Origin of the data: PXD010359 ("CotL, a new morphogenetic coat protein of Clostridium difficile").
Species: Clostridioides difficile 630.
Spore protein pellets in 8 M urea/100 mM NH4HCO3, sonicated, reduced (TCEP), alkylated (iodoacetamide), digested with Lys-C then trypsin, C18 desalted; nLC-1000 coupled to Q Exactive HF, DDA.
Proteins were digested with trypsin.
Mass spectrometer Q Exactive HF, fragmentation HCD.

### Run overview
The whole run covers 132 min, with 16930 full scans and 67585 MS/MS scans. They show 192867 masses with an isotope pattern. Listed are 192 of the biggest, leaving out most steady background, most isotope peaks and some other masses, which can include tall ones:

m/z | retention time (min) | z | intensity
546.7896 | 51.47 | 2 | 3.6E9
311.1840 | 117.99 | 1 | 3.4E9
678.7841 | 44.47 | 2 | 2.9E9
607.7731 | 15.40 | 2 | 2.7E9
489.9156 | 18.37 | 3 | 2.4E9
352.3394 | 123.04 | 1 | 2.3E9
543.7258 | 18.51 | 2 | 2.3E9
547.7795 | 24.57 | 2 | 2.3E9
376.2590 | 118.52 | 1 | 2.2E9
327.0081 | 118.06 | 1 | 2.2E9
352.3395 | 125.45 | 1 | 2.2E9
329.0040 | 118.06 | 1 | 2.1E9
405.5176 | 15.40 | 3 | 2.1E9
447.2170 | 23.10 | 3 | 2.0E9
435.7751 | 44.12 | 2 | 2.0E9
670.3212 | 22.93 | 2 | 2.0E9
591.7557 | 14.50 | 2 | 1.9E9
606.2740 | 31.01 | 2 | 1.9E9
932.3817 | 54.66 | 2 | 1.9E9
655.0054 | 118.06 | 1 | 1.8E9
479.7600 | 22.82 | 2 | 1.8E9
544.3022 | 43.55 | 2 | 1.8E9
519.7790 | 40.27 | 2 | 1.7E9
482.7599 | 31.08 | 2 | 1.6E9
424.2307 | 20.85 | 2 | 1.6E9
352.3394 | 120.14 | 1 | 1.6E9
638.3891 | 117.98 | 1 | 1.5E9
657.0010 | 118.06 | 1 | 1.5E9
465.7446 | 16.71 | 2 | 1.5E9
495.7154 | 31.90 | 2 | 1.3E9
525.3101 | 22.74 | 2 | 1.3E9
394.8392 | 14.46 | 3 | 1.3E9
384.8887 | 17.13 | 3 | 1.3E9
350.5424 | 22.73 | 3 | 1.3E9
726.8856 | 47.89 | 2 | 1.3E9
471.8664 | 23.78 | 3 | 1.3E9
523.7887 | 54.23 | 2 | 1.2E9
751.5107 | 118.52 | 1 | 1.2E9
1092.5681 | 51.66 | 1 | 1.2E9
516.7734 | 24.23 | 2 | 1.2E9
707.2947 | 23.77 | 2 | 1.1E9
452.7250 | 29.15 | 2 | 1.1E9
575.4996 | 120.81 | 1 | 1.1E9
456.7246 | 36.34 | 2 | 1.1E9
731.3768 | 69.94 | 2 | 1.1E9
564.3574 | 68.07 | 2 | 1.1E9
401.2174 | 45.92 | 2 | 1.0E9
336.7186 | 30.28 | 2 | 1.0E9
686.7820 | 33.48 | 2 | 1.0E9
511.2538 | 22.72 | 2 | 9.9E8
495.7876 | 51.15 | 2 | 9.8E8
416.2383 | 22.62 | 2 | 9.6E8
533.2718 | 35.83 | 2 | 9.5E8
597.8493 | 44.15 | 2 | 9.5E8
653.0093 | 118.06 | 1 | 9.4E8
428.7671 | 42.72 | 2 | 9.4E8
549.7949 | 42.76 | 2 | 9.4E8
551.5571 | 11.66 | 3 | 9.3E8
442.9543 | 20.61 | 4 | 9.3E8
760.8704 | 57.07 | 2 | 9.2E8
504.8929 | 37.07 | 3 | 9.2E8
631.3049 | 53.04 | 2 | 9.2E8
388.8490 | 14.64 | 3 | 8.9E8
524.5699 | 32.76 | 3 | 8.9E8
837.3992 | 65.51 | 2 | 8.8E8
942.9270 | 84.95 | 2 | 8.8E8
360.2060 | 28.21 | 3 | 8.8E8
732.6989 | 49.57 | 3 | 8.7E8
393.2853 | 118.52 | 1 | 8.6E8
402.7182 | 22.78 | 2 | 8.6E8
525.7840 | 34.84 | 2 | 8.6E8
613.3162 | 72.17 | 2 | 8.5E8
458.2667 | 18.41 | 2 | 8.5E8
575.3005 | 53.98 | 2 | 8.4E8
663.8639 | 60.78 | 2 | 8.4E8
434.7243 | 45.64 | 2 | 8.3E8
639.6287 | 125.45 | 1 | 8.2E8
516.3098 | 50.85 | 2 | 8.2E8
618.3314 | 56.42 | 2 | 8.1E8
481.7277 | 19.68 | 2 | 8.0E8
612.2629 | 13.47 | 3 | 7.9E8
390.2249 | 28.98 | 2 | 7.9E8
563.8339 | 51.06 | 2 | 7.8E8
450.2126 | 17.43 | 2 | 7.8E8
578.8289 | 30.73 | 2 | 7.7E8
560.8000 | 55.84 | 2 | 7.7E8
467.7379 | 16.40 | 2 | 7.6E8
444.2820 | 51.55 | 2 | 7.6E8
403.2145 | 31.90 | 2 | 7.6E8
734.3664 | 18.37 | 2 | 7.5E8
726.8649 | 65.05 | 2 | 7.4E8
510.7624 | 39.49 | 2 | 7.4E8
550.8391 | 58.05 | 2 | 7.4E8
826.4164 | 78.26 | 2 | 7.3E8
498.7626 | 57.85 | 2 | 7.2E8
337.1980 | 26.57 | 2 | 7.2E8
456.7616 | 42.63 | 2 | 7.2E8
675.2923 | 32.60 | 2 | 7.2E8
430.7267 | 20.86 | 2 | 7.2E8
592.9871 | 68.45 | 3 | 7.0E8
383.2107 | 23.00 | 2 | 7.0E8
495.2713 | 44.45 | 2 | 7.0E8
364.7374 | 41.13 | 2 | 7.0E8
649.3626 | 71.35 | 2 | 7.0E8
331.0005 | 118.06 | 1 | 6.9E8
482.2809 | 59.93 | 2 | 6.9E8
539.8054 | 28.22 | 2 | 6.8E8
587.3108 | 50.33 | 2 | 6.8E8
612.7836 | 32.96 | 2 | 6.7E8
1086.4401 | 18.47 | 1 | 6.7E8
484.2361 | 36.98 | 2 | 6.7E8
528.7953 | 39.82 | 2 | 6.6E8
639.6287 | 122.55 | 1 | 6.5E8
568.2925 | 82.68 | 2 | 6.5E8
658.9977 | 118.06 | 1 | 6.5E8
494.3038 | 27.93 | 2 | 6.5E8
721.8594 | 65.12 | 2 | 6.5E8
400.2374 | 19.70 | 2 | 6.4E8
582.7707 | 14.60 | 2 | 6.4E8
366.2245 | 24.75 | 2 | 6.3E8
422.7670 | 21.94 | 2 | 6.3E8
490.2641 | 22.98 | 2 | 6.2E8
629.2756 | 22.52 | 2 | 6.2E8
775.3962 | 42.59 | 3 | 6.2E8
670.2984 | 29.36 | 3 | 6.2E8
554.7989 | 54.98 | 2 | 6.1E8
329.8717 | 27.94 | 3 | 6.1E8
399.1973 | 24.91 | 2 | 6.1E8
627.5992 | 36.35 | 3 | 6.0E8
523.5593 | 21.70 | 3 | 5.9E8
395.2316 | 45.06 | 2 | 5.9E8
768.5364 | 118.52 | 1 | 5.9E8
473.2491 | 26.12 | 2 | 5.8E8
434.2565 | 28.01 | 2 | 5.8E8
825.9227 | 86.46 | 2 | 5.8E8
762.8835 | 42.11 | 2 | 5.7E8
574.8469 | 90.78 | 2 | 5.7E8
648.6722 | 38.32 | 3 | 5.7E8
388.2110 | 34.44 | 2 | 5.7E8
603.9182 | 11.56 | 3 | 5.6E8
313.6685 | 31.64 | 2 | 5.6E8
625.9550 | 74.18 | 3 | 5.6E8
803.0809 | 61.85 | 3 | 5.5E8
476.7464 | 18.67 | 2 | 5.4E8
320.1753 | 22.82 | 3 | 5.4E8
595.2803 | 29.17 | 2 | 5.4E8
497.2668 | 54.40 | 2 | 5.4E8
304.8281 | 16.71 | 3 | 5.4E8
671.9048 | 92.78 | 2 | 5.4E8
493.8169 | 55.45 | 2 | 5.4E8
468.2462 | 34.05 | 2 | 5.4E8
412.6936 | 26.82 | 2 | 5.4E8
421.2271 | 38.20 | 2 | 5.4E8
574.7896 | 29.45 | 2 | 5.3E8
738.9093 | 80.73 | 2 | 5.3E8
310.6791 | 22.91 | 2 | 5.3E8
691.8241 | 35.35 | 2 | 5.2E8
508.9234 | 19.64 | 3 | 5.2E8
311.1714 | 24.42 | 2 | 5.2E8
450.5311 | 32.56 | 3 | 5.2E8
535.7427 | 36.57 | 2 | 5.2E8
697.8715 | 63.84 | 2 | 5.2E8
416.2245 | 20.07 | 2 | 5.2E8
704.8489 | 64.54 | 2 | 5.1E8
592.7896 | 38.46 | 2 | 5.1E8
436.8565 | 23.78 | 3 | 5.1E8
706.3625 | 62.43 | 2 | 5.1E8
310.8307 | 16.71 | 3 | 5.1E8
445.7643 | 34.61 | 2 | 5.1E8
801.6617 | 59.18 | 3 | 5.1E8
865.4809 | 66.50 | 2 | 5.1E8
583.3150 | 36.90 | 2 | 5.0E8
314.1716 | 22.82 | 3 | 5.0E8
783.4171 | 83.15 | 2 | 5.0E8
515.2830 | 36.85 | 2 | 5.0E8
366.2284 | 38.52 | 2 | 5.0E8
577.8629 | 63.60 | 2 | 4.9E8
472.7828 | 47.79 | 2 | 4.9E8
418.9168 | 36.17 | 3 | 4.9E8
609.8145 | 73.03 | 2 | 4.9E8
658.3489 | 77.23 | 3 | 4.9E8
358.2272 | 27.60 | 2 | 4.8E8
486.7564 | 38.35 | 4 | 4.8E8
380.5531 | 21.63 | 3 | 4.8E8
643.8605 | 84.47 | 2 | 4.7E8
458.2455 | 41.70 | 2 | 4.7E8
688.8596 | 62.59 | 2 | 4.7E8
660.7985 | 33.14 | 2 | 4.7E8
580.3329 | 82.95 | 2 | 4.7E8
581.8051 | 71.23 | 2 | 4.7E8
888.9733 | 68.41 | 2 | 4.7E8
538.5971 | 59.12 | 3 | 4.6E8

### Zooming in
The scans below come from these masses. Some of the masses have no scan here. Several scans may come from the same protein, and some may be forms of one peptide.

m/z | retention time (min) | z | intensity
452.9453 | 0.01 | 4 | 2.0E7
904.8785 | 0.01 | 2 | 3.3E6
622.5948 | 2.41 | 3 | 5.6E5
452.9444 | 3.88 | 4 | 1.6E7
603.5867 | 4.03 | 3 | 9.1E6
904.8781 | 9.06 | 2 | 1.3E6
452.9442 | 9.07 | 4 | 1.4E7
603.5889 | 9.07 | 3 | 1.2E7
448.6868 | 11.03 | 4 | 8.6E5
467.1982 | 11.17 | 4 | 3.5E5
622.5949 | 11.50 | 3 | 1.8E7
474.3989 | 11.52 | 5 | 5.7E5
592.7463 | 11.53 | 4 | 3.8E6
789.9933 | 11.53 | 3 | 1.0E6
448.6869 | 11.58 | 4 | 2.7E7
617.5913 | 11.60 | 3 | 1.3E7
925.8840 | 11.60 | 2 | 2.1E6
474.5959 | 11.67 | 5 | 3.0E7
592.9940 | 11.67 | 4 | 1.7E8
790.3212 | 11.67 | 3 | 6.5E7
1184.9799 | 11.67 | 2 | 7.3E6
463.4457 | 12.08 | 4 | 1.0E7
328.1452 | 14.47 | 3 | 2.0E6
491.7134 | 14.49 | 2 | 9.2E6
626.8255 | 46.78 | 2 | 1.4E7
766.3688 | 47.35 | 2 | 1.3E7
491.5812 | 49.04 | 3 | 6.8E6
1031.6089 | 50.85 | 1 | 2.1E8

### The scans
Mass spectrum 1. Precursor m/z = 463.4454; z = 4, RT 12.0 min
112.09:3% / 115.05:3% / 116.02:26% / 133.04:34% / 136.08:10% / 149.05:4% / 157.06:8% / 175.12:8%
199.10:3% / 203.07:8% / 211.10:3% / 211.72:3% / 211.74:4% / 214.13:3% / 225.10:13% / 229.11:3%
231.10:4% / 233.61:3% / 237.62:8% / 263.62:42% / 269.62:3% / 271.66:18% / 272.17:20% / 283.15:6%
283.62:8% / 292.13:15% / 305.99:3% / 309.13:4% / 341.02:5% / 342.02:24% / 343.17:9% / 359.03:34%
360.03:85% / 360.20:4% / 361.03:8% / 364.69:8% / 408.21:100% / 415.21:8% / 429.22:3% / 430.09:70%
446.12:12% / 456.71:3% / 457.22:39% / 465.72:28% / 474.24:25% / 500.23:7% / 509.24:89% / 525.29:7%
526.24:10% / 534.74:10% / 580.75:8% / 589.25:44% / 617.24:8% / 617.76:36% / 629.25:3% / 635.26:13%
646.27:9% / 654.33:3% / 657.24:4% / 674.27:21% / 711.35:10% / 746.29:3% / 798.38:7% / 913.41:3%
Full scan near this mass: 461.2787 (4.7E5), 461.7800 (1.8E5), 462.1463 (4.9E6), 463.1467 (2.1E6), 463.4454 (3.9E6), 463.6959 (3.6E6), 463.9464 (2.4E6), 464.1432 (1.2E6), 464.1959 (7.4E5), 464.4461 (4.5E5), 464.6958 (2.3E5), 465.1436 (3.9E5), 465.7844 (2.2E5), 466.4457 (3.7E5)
Top candidate: [Acetyl]-RGSNC[Carbamidomethyl]GC[Carbamidomethyl]SDSGENRPR
Confidence: 80%
Next best: something unlisted - 20%
Labelled peaks: imm. R-NH3 = 112.09, imm. C(cam) = 133.04, y1 = 175.12, int(SD) = 203.07, b4++ = 229.11, y4++ = 271.66, y2 = 272.17, b5++ = 309.13, b3 = 343.17, y6++ = 364.69, y7++ = 408.21, a4 = 429.22, y8-H2O++ = 456.71, b4 = 457.22, y8++ = 465.72, y9-H2O++ = 500.23, y9++ = 509.24, y4-NH3 = 525.29, y10-NH3++ = 580.75, y10++ = 589.25, b5 = 617.24, y11++ = 617.76, a6 = 646.27, y5-NH3 = 654.33, b6-NH3 = 657.24, b6 = 674.27, y6-NH3 = 711.35, y13-NH3++ = 746.29, y7-NH3 = 798.38, y8-NH3 = 913.41

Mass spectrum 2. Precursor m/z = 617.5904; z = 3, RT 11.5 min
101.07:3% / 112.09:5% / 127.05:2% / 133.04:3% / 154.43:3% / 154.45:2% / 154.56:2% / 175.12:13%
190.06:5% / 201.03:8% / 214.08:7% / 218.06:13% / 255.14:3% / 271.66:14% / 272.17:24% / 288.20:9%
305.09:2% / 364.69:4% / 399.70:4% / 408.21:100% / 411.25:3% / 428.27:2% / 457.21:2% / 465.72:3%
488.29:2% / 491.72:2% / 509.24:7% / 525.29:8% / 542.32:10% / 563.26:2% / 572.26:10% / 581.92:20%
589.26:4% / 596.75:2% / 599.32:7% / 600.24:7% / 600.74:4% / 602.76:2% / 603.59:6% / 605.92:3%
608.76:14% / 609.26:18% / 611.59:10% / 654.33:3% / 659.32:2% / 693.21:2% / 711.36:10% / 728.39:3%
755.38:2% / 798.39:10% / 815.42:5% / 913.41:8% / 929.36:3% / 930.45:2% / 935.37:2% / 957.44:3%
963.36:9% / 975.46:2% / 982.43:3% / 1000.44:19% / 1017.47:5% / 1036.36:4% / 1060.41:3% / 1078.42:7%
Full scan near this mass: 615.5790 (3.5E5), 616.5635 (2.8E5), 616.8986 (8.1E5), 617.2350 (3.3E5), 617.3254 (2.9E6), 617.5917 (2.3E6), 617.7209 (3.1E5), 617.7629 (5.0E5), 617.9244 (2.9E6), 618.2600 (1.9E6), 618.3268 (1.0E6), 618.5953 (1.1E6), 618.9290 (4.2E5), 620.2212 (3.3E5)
Top candidate: [Acetyl]-RGSNC[Carbamidomethyl]GC[Carbamidomethyl]SDSGENRPR
Confidence: 85%
Next best: something unlisted - 15%
Labelled peaks: imm. R-NH3 = 112.09, imm. C(cam) = 133.04, y1 = 175.12, int(C[Carbamidomethyl]G-CO) = 190.06, int(C[Carbamidomethyl]G) = 218.06, y2-NH3 = 255.14, y4++ = 271.66, y2 = 272.17, int(GC[Carbamidomethyl]S) = 305.09, y6++ = 364.69, y7-NH3++ = 399.70, y7++ = 408.21, y3-NH3 = 411.25, y3 = 428.27, b4 = 457.21, y8++ = 465.72, y9++ = 509.24, y4-NH3 = 525.29, y4 = 542.32, y10++ = 589.26, y11-H2O++ = 608.76, y11-NH3++ = 609.26, precursor-H2O+++ = 611.59, y5-NH3 = 654.33, y6-NH3 = 711.36, y7-NH3 = 798.39, y7 = 815.42, y8-NH3 = 913.41, y8 = 930.45, y9-NH3 = 1000.44, y9 = 1017.47, b9 = 1036.36

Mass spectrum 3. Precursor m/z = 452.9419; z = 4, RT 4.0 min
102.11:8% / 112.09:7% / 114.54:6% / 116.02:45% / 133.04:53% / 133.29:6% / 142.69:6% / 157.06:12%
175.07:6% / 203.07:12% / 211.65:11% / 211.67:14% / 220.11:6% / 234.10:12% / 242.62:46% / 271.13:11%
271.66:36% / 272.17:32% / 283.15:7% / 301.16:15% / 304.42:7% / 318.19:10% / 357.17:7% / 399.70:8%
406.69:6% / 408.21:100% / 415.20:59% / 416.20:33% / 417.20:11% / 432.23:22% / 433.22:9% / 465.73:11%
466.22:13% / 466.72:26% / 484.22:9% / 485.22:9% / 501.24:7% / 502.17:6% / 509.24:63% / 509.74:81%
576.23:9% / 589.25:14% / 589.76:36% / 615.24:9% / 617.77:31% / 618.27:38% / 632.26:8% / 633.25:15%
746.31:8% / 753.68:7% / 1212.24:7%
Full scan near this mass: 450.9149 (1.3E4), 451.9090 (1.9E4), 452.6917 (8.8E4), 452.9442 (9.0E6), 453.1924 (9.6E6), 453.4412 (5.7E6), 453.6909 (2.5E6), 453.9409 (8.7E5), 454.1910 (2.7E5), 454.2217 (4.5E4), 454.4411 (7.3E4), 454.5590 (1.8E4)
Relative to scan 2, this peptide measures about 42.01 Da lighter. The peaks in common include scan 2's y2, y4++, y7++, y8++, y9++ and y10++. Moved by the same mass: that scan's b4 to 415.20.
Top candidate: RGSNC[Carbamidomethyl]GC[Carbamidomethyl]SDSGENRPR
Confidence: 99%
Labelled peaks: imm. R-NH3 = 112.09, imm. C(cam) = 133.04, y4++ = 271.66, y2 = 272.17, b3-H2O = 283.15, b3 = 301.16, y7-NH3++ = 399.70, y7++ = 408.21, b4 = 415.20, y8++ = 465.73, y9++ = 509.24, y9++ M+1 = 509.74, y10++ = 589.25, b6-NH3 = 615.24, y11++ = 617.77, y11++ M+1 = 618.27, b6 = 632.26

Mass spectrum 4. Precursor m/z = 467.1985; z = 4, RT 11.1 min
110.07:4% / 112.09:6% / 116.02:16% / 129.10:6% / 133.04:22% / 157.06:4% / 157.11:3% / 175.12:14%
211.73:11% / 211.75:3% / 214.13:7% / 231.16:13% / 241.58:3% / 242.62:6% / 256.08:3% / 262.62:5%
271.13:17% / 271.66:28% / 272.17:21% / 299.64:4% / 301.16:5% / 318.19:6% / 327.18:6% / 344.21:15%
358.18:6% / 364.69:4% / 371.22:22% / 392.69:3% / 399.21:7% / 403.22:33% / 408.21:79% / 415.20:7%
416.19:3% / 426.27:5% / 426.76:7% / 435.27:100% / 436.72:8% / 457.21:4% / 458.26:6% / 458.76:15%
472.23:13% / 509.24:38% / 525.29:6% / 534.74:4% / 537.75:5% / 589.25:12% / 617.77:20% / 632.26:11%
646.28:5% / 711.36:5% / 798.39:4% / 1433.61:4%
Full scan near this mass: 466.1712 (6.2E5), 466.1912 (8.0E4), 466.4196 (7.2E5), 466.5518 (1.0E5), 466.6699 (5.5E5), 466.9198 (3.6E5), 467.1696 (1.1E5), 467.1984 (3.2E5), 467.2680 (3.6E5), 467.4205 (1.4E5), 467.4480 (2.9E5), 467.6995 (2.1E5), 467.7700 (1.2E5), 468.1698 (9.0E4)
Compared with scan 3, the neutral mass is about 57.03 Da heavier. Recurring here: scan 3's y2, y4++, y7++, y9++, y10++ and y11++. Moved by the same mass: that scan's b3 to 358.18, b4 to 472.23.
Top candidate: [Carbamidomethyl]-RGSNC[Carbamidomethyl]GC[Carbamidomethyl]SDSGENRPR
Confidence: 70%
Next best: something unlisted - 30%
Labelled peaks: imm. R-NH3 = 112.09, imm. C(cam) = 133.04, y1-H2O = 157.11, y1 = 175.12, b1 = 214.13, y4++ = 271.66, y2 = 272.17, y5-H2O++ = 327.18, b3 = 358.18, y6++ = 364.69, y7-H2O++ = 399.21, y7++ = 408.21, y8-NH3++ = 457.21, b4 = 472.23, y9++ = 509.24, y4-NH3 = 525.29, y10++ = 589.25, y11++ = 617.77, b5 = 632.26, y6-NH3 = 711.36, y7-NH3 = 798.39

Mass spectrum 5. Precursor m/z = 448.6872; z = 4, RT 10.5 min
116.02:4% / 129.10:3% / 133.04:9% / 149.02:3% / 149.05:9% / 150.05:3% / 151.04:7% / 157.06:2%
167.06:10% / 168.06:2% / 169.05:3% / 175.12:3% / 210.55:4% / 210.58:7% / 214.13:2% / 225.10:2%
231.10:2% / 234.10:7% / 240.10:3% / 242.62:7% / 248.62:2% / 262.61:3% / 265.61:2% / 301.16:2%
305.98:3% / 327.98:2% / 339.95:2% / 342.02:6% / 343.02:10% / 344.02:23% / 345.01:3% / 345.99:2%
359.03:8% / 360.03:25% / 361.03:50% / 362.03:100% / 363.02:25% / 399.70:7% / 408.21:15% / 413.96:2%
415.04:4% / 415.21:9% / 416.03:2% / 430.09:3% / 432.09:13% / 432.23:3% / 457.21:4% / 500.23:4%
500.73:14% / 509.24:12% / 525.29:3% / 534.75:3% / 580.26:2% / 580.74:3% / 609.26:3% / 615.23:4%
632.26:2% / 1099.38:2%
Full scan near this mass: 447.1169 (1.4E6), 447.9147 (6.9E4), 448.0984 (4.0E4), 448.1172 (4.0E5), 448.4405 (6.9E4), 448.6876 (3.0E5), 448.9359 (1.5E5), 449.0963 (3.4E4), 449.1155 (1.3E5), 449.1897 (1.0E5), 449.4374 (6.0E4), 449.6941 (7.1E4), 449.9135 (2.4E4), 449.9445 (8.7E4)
Top candidate: RGSNC[Carbamidomethyl]GC[Carbamidomethyl]SDSGEN[Ammonia-loss]RPR
Confidence: 35%
Next best: something unlisted - 65%
Labelled peaks: imm. C(cam) = 133.04, y1 = 175.12, b2 = 214.13, b3 = 301.16, y7++ = 399.70, b4 = 415.21, y8++ = 457.21, y9++ = 500.73, y4 = 525.29, y10++ = 580.74, y11++ = 609.26, b6-NH3 = 615.23, b6 = 632.26

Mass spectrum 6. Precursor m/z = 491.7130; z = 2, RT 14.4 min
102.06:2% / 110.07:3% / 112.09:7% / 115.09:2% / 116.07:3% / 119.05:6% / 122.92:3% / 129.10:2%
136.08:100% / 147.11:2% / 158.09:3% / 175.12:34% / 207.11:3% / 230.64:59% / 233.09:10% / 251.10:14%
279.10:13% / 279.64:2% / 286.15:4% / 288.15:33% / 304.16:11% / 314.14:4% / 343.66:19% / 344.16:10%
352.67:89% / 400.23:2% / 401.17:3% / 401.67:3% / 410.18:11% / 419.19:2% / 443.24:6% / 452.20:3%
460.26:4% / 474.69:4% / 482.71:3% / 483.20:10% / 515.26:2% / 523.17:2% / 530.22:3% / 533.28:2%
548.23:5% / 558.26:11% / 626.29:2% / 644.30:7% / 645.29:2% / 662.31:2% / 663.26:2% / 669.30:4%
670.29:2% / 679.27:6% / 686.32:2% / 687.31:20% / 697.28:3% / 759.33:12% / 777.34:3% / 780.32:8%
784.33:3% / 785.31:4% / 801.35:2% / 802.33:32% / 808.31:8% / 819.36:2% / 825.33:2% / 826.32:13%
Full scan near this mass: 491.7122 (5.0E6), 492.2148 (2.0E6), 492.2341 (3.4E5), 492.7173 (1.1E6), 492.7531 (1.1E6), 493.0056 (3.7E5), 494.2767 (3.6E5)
Top candidate: YDEDRER
Confidence: 99%
Labelled peaks: imm. E = 102.06, imm. R-NH3 = 112.09, imm. Y = 136.08, y1-NH3 = 158.09, y1 = 175.12, a2 = 251.10, b2 = 279.10, y4-NH3++ = 279.64, y2-H2O = 286.15, y4++ = 288.15, y2 = 304.16, y5-H2O++ = 343.66, y5-NH3++ = 344.16, y5++ = 352.67, y6-NH3++ = 401.67, y6++ = 410.18, y3-NH3 = 443.24, y3 = 460.26, precursor-H2O++ = 482.71, precursor-NH3++ = 483.20, b4 = 523.17, int(EDRE) = 530.22, y4-NH3 = 558.26, b5 = 679.27, y5-H2O = 686.32, y5-NH3 = 687.31, a6 = 780.32, y6-H2O = 801.35, y6-NH3 = 802.33, b6 = 808.31, y6 = 819.36

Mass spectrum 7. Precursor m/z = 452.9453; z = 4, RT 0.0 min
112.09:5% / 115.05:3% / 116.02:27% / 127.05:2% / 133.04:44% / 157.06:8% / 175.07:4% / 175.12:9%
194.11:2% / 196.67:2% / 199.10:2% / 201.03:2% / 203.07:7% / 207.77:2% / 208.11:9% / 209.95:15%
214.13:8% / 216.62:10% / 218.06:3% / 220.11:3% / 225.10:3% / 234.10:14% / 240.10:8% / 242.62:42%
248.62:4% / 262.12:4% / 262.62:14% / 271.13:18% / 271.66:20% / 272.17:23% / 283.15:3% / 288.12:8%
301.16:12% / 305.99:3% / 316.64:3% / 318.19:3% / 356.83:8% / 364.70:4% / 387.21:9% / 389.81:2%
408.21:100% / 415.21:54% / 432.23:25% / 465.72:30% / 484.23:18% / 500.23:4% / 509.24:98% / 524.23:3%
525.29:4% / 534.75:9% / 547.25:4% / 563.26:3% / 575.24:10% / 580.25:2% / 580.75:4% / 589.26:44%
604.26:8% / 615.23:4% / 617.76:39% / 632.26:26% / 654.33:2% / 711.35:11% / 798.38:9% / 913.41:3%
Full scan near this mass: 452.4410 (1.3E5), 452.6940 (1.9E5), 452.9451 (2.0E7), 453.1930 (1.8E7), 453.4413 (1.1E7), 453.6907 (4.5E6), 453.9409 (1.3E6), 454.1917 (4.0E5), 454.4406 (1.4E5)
The same precursor as scan 3, but 4 min earlier. The peaks in common include that scan's b6, y2, y4++, y7++, y8++, y9++, y10++ and y11++.
Top candidate: RGSNC[Carbamidomethyl]GC[Carbamidomethyl]SDSGENRPR
Confidence: 99%
Labelled peaks: imm. R-NH3 = 112.09, imm. C(cam) = 133.04, int(SD-CO) = 175.07, y1 = 175.12, b4-H2O++ = 199.10, int(SD) = 203.07, b4++ = 208.11, b2 = 214.13, int(C[Carbamidomethyl]G) = 218.06, y4++ = 271.66, y2 = 272.17, b3-H2O = 283.15, b5++ = 288.12, b3 = 301.16, b6++ = 316.64, y6++ = 364.70, a4 = 387.21, y7++ = 408.21, b4 = 415.21, y8++ = 465.72, y9-H2O++ = 500.23, y9++ = 509.24, y4-NH3 = 525.29, b5 = 575.24, y10-H2O++ = 580.25, y10++ = 589.26, a6 = 604.26, b6-NH3 = 615.23, y11++ = 617.76, b6 = 632.26, y5-NH3 = 654.33, y6-NH3 = 711.35, y7-NH3 = 798.38, y8-NH3 = 913.41

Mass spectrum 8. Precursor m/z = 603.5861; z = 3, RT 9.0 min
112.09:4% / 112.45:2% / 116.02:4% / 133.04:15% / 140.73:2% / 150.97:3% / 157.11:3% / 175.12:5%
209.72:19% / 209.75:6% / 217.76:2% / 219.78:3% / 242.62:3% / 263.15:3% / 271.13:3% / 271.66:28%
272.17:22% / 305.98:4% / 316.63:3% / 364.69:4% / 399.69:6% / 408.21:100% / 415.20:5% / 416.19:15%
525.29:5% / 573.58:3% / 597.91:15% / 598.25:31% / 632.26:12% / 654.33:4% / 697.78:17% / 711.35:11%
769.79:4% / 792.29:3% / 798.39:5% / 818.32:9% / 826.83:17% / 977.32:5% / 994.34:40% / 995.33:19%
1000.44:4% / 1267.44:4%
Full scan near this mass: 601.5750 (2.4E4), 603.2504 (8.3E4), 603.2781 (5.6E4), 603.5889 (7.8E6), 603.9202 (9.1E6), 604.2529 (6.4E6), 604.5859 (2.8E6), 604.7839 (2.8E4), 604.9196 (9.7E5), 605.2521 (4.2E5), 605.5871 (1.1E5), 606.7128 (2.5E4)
Same neutral mass as scan 3, at another charge, but 5 min later. The peaks in common include scan 3's b4, b6, y2, y4++ and y7++.
Top candidate: RGSNC[Carbamidomethyl]GC[Carbamidomethyl]SDSGENRPR
Confidence: 99%
Labelled peaks: imm. R-NH3 = 112.09, imm. C(cam) = 133.04, y1-H2O = 157.11, y1 = 175.12, y4-NH3++ = 263.15, y4++ = 271.66, y2 = 272.17, b6++ = 316.63, y6++ = 364.69, y7-NH3++ = 399.69, y7++ = 408.21, b4 = 415.20, y4-NH3 = 525.29, precursor-NH3+++ = 597.91, precursor-NH3+++ M+1 = 598.25, b6 = 632.26, y5-NH3 = 654.33, y12++ = 697.78, y6-NH3 = 711.35, b7 = 792.29, y7-NH3 = 798.39, y15-NH3++ = 818.32, y15++ = 826.83, b9-NH3 = 977.32, b9 = 994.34, y9-NH3 = 1000.44, b12 = 1267.44

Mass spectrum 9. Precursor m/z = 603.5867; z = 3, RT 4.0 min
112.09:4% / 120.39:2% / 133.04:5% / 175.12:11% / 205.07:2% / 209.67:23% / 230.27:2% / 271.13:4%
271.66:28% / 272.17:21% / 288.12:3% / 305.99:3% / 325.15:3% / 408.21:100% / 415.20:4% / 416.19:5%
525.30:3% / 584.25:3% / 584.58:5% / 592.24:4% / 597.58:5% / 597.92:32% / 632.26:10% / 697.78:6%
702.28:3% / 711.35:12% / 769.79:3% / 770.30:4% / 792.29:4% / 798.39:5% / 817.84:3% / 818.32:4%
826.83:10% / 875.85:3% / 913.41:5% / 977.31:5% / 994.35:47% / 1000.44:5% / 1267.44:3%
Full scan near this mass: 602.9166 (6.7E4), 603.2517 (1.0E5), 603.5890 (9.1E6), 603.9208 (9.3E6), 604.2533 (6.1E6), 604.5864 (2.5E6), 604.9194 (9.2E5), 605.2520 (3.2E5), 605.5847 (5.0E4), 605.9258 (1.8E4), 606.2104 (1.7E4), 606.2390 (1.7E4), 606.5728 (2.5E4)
Same neutral mass as scan 3, at another charge and at about the same time. Recurring here: scan 3's b4, b6, y2, y4++ and y7++.
Top candidate: RGSNC[Carbamidomethyl]GC[Carbamidomethyl]SDSGENRPR
Confidence: 99%
Labelled peaks: imm. R-NH3 = 112.09, imm. C(cam) = 133.04, y1 = 175.12, y4++ = 271.66, y2 = 272.17, b5++ = 288.12, y7++ = 408.21, b4 = 415.20, precursor-H2O+++ = 597.58, precursor-NH3+++ = 597.92, b6 = 632.26, y12++ = 697.78, y6-NH3 = 711.35, b7 = 792.29, y7-NH3 = 798.39, y15-NH3++ = 818.32, y15++ = 826.83, y8-NH3 = 913.41, b9-NH3 = 977.31, b9 = 994.35, y9-NH3 = 1000.44, b12 = 1267.44

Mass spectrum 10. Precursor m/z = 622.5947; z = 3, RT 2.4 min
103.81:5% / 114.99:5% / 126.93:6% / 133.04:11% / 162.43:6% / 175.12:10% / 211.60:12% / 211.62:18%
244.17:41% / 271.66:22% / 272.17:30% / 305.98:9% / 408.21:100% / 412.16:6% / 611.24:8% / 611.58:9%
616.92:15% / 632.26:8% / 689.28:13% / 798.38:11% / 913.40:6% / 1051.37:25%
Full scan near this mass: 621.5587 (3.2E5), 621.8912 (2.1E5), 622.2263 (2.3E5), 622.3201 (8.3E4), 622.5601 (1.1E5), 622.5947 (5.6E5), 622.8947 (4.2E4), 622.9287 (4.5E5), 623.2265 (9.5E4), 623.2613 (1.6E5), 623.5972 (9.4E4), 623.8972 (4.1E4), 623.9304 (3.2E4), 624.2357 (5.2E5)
Top candidate: [Carbamidomethyl]-RGSNC[Carbamidomethyl]GC[Carbamidomethyl]SDSGENRPR
Confidence: 35%
Next best: something unlisted - 65%
Labelled peaks: imm. C(cam) = 133.04, y1 = 175.12, y4++ = 271.66, y2 = 272.17, y7++ = 408.21, precursor-NH3+++ = 616.92, b5 = 632.26, b6 = 689.28, b9 = 1051.37

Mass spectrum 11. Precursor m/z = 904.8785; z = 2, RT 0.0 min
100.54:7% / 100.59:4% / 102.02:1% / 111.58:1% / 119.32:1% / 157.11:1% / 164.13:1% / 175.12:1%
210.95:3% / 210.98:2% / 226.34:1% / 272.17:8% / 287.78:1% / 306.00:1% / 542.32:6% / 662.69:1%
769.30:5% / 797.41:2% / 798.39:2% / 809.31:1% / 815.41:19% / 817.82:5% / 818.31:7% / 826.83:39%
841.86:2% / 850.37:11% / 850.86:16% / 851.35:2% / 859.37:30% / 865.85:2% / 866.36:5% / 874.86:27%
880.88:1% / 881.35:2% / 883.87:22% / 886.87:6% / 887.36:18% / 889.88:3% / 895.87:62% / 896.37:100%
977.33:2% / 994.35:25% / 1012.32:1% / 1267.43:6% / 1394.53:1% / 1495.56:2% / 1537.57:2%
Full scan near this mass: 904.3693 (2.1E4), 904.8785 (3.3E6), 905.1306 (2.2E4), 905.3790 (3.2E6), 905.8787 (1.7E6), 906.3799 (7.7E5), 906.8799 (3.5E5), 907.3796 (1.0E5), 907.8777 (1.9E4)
The same neutral mass as scan 9, in a different charge state, but 4 min earlier. The peaks in common include scan 9's b9, b12, y1, y2 and y15++.
Top candidate: RGSNC[Carbamidomethyl]GC[Carbamidomethyl]SDSGENRPR
Confidence: 90%
Labelled peaks: y1-H2O = 157.11, y1 = 175.12, y2 = 272.17, y4 = 542.32, b14++ = 769.30, y7-H2O = 797.41, y7-NH3 = 798.39, b15-NH3++ = 809.31, y7 = 815.41, b15++ = 817.82, y15-NH3++ = 818.31, y15++ = 826.83, precursor-H2O++ = 895.87, precursor-NH3++ = 896.37, b9-NH3 = 977.33, b9 = 994.35, b12 = 1267.43, y12 = 1394.53, b14 = 1537.57

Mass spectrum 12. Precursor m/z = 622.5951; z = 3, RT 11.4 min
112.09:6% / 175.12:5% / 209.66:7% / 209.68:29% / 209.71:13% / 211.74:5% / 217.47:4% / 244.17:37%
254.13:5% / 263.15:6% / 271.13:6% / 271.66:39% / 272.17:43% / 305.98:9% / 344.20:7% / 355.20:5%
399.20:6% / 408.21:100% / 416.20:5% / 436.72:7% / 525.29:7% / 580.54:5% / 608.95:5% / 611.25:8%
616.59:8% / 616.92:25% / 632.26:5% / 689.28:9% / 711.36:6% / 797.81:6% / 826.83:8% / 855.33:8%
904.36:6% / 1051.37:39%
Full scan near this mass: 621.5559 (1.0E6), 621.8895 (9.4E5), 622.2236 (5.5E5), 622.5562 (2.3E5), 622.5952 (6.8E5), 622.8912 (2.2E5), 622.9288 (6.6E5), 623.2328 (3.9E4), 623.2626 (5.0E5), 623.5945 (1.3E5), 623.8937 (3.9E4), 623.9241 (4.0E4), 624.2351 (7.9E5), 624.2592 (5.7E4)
Top candidate: [Carbamidomethyl]-RGSNC[Carbamidomethyl]GC[Carbamidomethyl]SDSGENRPR
Confidence: 35%
Next best: something unlisted - 65%
Labelled peaks: imm. R-NH3 = 112.09, y1 = 175.12, b2-NH3 = 254.13, y4-NH3++ = 263.15, y4++ = 271.66, y2 = 272.17, y7-H2O++ = 399.20, y7++ = 408.21, y4-NH3 = 525.29, precursor-H2O+++ = 616.59, precursor-NH3+++ = 616.92, b5 = 632.26, b6 = 689.28, y6-NH3 = 711.36, b14++ = 797.81, y15++ = 826.83, b9 = 1051.37

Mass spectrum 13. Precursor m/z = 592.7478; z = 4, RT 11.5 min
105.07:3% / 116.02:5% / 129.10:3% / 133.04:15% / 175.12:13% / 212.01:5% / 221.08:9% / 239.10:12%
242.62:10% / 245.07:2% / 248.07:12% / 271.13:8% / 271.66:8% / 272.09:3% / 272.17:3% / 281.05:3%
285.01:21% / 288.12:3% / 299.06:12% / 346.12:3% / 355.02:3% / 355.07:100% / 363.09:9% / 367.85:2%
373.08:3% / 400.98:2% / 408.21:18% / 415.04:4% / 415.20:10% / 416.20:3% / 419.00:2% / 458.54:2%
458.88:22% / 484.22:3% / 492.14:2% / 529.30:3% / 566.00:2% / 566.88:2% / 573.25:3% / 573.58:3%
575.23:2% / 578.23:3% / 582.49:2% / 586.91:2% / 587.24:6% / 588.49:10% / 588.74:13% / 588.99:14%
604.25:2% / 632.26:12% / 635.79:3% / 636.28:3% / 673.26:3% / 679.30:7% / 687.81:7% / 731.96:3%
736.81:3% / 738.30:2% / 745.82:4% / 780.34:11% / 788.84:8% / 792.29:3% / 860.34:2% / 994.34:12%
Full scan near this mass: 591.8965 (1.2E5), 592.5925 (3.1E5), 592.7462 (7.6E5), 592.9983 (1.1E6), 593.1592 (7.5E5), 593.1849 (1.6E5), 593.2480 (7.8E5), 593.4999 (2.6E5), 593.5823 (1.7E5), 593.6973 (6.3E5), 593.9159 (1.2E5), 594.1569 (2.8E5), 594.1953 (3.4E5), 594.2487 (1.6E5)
Relative to scan 7, this peptide measures about 559.21 Da heavier. Shared peaks include that scan's b4, b5, b5++, b6 and y1. Moved by the same mass, divided by the ion's charge: that scan's y7++ to 687.81 (y11++ here), y9++ to 788.84 (y13++ here).
Top candidate: RGSNC[Carbamidomethyl]GC[Carbamidomethyl]SDSGENRPRNC[Carbamidomethyl]ER
Confidence: 90%
Labelled peaks: imm. C(cam) = 133.04, y1 = 175.12, b5++ = 288.12, int(C[Carbamidomethyl]SD) = 363.09, y8+++ = 367.85, b4 = 415.20, y6++ = 416.20, y11+++ = 458.88, b5 = 575.23, y4 = 578.23, precursor-NH3++++ = 588.49, precursor-NH3++++ M+1 = 588.74, precursor-NH3++++ M+2 = 588.99, b6 = 632.26, y10-NH3++ = 635.79, y10-NH3++ M+1 = 636.28, y11-NH3++ = 679.30, y11++ = 687.81, b19+++ = 731.96, y12-NH3++ = 736.81, y13-NH3++ = 780.34, y13++ = 788.84, b7 = 792.29, y14-NH3++ = 860.34, b9 = 994.34

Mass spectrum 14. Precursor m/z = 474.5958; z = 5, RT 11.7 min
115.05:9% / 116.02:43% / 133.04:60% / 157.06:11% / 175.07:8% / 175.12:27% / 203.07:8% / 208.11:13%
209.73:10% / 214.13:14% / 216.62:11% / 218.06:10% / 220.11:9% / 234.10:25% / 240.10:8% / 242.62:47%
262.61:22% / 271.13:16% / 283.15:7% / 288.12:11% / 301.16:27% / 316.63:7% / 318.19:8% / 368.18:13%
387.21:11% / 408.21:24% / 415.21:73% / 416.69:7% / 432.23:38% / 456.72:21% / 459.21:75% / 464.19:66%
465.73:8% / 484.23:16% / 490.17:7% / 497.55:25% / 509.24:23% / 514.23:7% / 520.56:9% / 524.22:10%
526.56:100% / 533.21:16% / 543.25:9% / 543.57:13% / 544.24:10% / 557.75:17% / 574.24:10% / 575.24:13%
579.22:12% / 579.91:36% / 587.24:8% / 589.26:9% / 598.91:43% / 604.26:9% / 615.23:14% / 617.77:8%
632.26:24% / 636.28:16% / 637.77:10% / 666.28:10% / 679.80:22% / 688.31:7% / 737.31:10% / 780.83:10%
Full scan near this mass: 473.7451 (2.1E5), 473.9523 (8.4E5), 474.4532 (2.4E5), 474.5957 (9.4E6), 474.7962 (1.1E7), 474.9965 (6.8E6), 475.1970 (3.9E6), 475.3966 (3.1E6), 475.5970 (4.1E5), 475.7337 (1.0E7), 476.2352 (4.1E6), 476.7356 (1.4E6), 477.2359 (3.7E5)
Relative to scan 13, this peptide measures about 0.98 Da heavier. The peaks in common include scan 13's b4, b5, b5++, b6 and y1. Shifted by that mass, divided by the ion's charge: that scan's y4 to 579.22, y6++ to 416.69, y8+++ to 368.18, y11++ to 688.31, y11+++ to 459.21.
Top candidate: RGSNC[Carbamidomethyl]GC[Carbamidomethyl]SDSGENRPRN[Deamidated]C[Carbamidomethyl]ER
Confidence: 98%
Labelled peaks: imm. C(cam) = 133.04, int(SD-CO) = 175.07, y1 = 175.12, int(SD) = 203.07, b4++ = 208.11, b2 = 214.13, int(C[Carbamidomethyl]G) = 218.06, b3-H2O = 283.15, b5++ = 288.12, b3 = 301.16, b6++ = 316.63, y8+++ = 368.18, a4 = 387.21, b4 = 415.21, y6++ = 416.69, y11+++ = 459.21, y3 = 464.19, y12+++ = 497.55, y13+++ = 526.56, y8-NH3++ = 543.25, b5 = 575.24, y4 = 579.22, y14+++ = 579.91, y15+++ = 598.91, a6 = 604.26, b6-NH3 = 615.23, b6 = 632.26, y10-NH3++ = 636.28, y11-NH3++ = 679.80, y11++ = 688.31, y12-NH3++ = 737.31, y13-NH3++ = 780.83

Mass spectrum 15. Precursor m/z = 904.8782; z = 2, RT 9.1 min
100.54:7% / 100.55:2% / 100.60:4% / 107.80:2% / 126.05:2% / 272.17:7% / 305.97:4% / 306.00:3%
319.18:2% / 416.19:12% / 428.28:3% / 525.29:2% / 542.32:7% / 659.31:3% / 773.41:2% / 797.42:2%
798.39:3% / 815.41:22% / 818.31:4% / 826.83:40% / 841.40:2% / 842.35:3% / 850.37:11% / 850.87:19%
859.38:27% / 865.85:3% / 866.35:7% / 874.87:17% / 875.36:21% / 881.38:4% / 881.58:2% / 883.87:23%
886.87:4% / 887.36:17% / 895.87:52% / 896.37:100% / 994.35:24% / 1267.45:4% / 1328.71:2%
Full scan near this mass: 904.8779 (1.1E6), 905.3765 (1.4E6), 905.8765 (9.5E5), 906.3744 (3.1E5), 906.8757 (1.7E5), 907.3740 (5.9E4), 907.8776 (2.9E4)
The same precursor as scan 11, but 9 min later. Recurring here: that scan's b9, b12, y2, y4, y7 and y15++.
Top candidate: RGSNC[Carbamidomethyl]GC[Carbamidomethyl]SDSGENRPR
Confidence: 90%
Labelled peaks: y2 = 272.17, y3 = 428.28, y4-NH3 = 525.29, y4 = 542.32, y7-NH3 = 798.39, y7 = 815.41, y15-NH3++ = 818.31, y15++ = 826.83, precursor-H2O++ = 895.87, precursor-NH3++ = 896.37, b9 = 994.35, b12 = 1267.45

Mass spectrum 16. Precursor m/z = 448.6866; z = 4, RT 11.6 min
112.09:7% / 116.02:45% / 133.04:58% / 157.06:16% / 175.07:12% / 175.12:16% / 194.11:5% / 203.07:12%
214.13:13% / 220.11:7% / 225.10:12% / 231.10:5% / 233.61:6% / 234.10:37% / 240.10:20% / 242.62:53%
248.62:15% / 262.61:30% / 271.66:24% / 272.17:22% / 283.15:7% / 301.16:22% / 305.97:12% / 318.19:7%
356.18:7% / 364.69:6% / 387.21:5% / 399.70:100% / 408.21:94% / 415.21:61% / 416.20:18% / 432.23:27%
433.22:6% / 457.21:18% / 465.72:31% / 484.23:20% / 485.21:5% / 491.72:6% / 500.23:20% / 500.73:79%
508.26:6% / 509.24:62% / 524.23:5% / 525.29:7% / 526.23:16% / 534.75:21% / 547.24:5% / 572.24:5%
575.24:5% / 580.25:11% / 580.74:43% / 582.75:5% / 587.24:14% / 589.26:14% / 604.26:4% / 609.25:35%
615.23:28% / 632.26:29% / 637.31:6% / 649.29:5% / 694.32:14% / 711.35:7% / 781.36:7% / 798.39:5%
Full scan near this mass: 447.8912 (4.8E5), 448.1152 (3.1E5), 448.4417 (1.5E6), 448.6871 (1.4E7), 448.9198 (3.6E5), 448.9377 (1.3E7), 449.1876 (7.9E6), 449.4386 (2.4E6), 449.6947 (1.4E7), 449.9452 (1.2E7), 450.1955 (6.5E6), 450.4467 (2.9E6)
Top candidate: no peptide assigned

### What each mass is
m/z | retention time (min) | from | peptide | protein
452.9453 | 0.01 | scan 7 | RGSNC[Carbamidomethyl]GC[Carbamidomethyl]SDSGENRPR | Uncharacterized protein (Q186D6)
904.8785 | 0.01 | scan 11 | RGSNC[Carbamidomethyl]GC[Carbamidomethyl]SDSGENRPR | Uncharacterized protein (Q186D6)
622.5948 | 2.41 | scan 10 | [Carbamidomethyl]-RGSNC[Carbamidomethyl]GC[Carbamidomethyl]SDSGENRPR (only a guess) | Uncharacterized protein (Q186D6), if the peptide is right
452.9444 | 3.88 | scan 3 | RGSNC[Carbamidomethyl]GC[Carbamidomethyl]SDSGENRPR | Uncharacterized protein (Q186D6)
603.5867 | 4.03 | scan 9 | RGSNC[Carbamidomethyl]GC[Carbamidomethyl]SDSGENRPR | Uncharacterized protein (Q186D6)
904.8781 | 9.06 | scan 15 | RGSNC[Carbamidomethyl]GC[Carbamidomethyl]SDSGENRPR | Uncharacterized protein (Q186D6)
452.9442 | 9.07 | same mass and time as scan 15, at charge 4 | RGSNC[Carbamidomethyl]GC[Carbamidomethyl]SDSGENRPR | Uncharacterized protein (Q186D6)
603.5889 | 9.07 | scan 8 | RGSNC[Carbamidomethyl]GC[Carbamidomethyl]SDSGENRPR | Uncharacterized protein (Q186D6)
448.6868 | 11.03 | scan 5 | RGSNC[Carbamidomethyl]GC[Carbamidomethyl]SDSGEN[Ammonia-loss]RPR (only a guess) | Uncharacterized protein (Q186D6), if the peptide is right
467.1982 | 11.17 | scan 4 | [Carbamidomethyl]-RGSNC[Carbamidomethyl]GC[Carbamidomethyl]SDSGENRPR (uncertain) | Uncharacterized protein (Q186D6), if the peptide is right
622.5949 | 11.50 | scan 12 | [Carbamidomethyl]-RGSNC[Carbamidomethyl]GC[Carbamidomethyl]SDSGENRPR (only a guess) | Uncharacterized protein (Q186D6), if the peptide is right
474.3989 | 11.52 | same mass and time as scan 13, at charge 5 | RGSNC[Carbamidomethyl]GC[Carbamidomethyl]SDSGENRPRNC[Carbamidomethyl]ER | Uncharacterized protein (Q186D6)
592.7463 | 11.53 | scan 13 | RGSNC[Carbamidomethyl]GC[Carbamidomethyl]SDSGENRPRNC[Carbamidomethyl]ER | Uncharacterized protein (Q186D6)
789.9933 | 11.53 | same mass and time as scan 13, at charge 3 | RGSNC[Carbamidomethyl]GC[Carbamidomethyl]SDSGENRPRNC[Carbamidomethyl]ER | Uncharacterized protein (Q186D6)
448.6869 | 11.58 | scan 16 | unknown | -
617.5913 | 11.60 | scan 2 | [Acetyl]-RGSNC[Carbamidomethyl]GC[Carbamidomethyl]SDSGENRPR | Uncharacterized protein (Q186D6)
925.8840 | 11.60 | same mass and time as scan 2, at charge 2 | [Acetyl]-RGSNC[Carbamidomethyl]GC[Carbamidomethyl]SDSGENRPR | Uncharacterized protein (Q186D6)
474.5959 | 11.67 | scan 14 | RGSNC[Carbamidomethyl]GC[Carbamidomethyl]SDSGENRPRN[Deamidated]C[Carbamidomethyl]ER | Uncharacterized protein (Q186D6)
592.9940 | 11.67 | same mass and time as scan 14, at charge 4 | RGSNC[Carbamidomethyl]GC[Carbamidomethyl]SDSGENRPRN[Deamidated]C[Carbamidomethyl]ER | Uncharacterized protein (Q186D6)
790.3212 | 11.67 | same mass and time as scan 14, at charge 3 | RGSNC[Carbamidomethyl]GC[Carbamidomethyl]SDSGENRPRN[Deamidated]C[Carbamidomethyl]ER | Uncharacterized protein (Q186D6)
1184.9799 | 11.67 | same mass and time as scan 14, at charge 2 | RGSNC[Carbamidomethyl]GC[Carbamidomethyl]SDSGENRPRN[Deamidated]C[Carbamidomethyl]ER | Uncharacterized protein (Q186D6)
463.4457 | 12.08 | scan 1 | [Acetyl]-RGSNC[Carbamidomethyl]GC[Carbamidomethyl]SDSGENRPR (uncertain) | Uncharacterized protein (Q186D6), if the peptide is right
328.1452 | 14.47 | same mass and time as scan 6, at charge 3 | YDEDRER | Uncharacterized protein (Q186D6)
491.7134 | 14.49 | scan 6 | YDEDRER | Uncharacterized protein (Q186D6)
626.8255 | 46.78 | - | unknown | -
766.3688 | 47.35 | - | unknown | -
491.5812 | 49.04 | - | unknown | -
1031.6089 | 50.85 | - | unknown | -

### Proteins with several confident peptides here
- Scans 2, 3, 6, 7, 8, 9, 11, 13, 14 and 15: 3 peptides of Uncharacterized protein (CD630_15810, Q186D6). These scans cover residues 34-60 of its 160 residues. Scans 1, 4, 5, 10 and 12 may belong here too.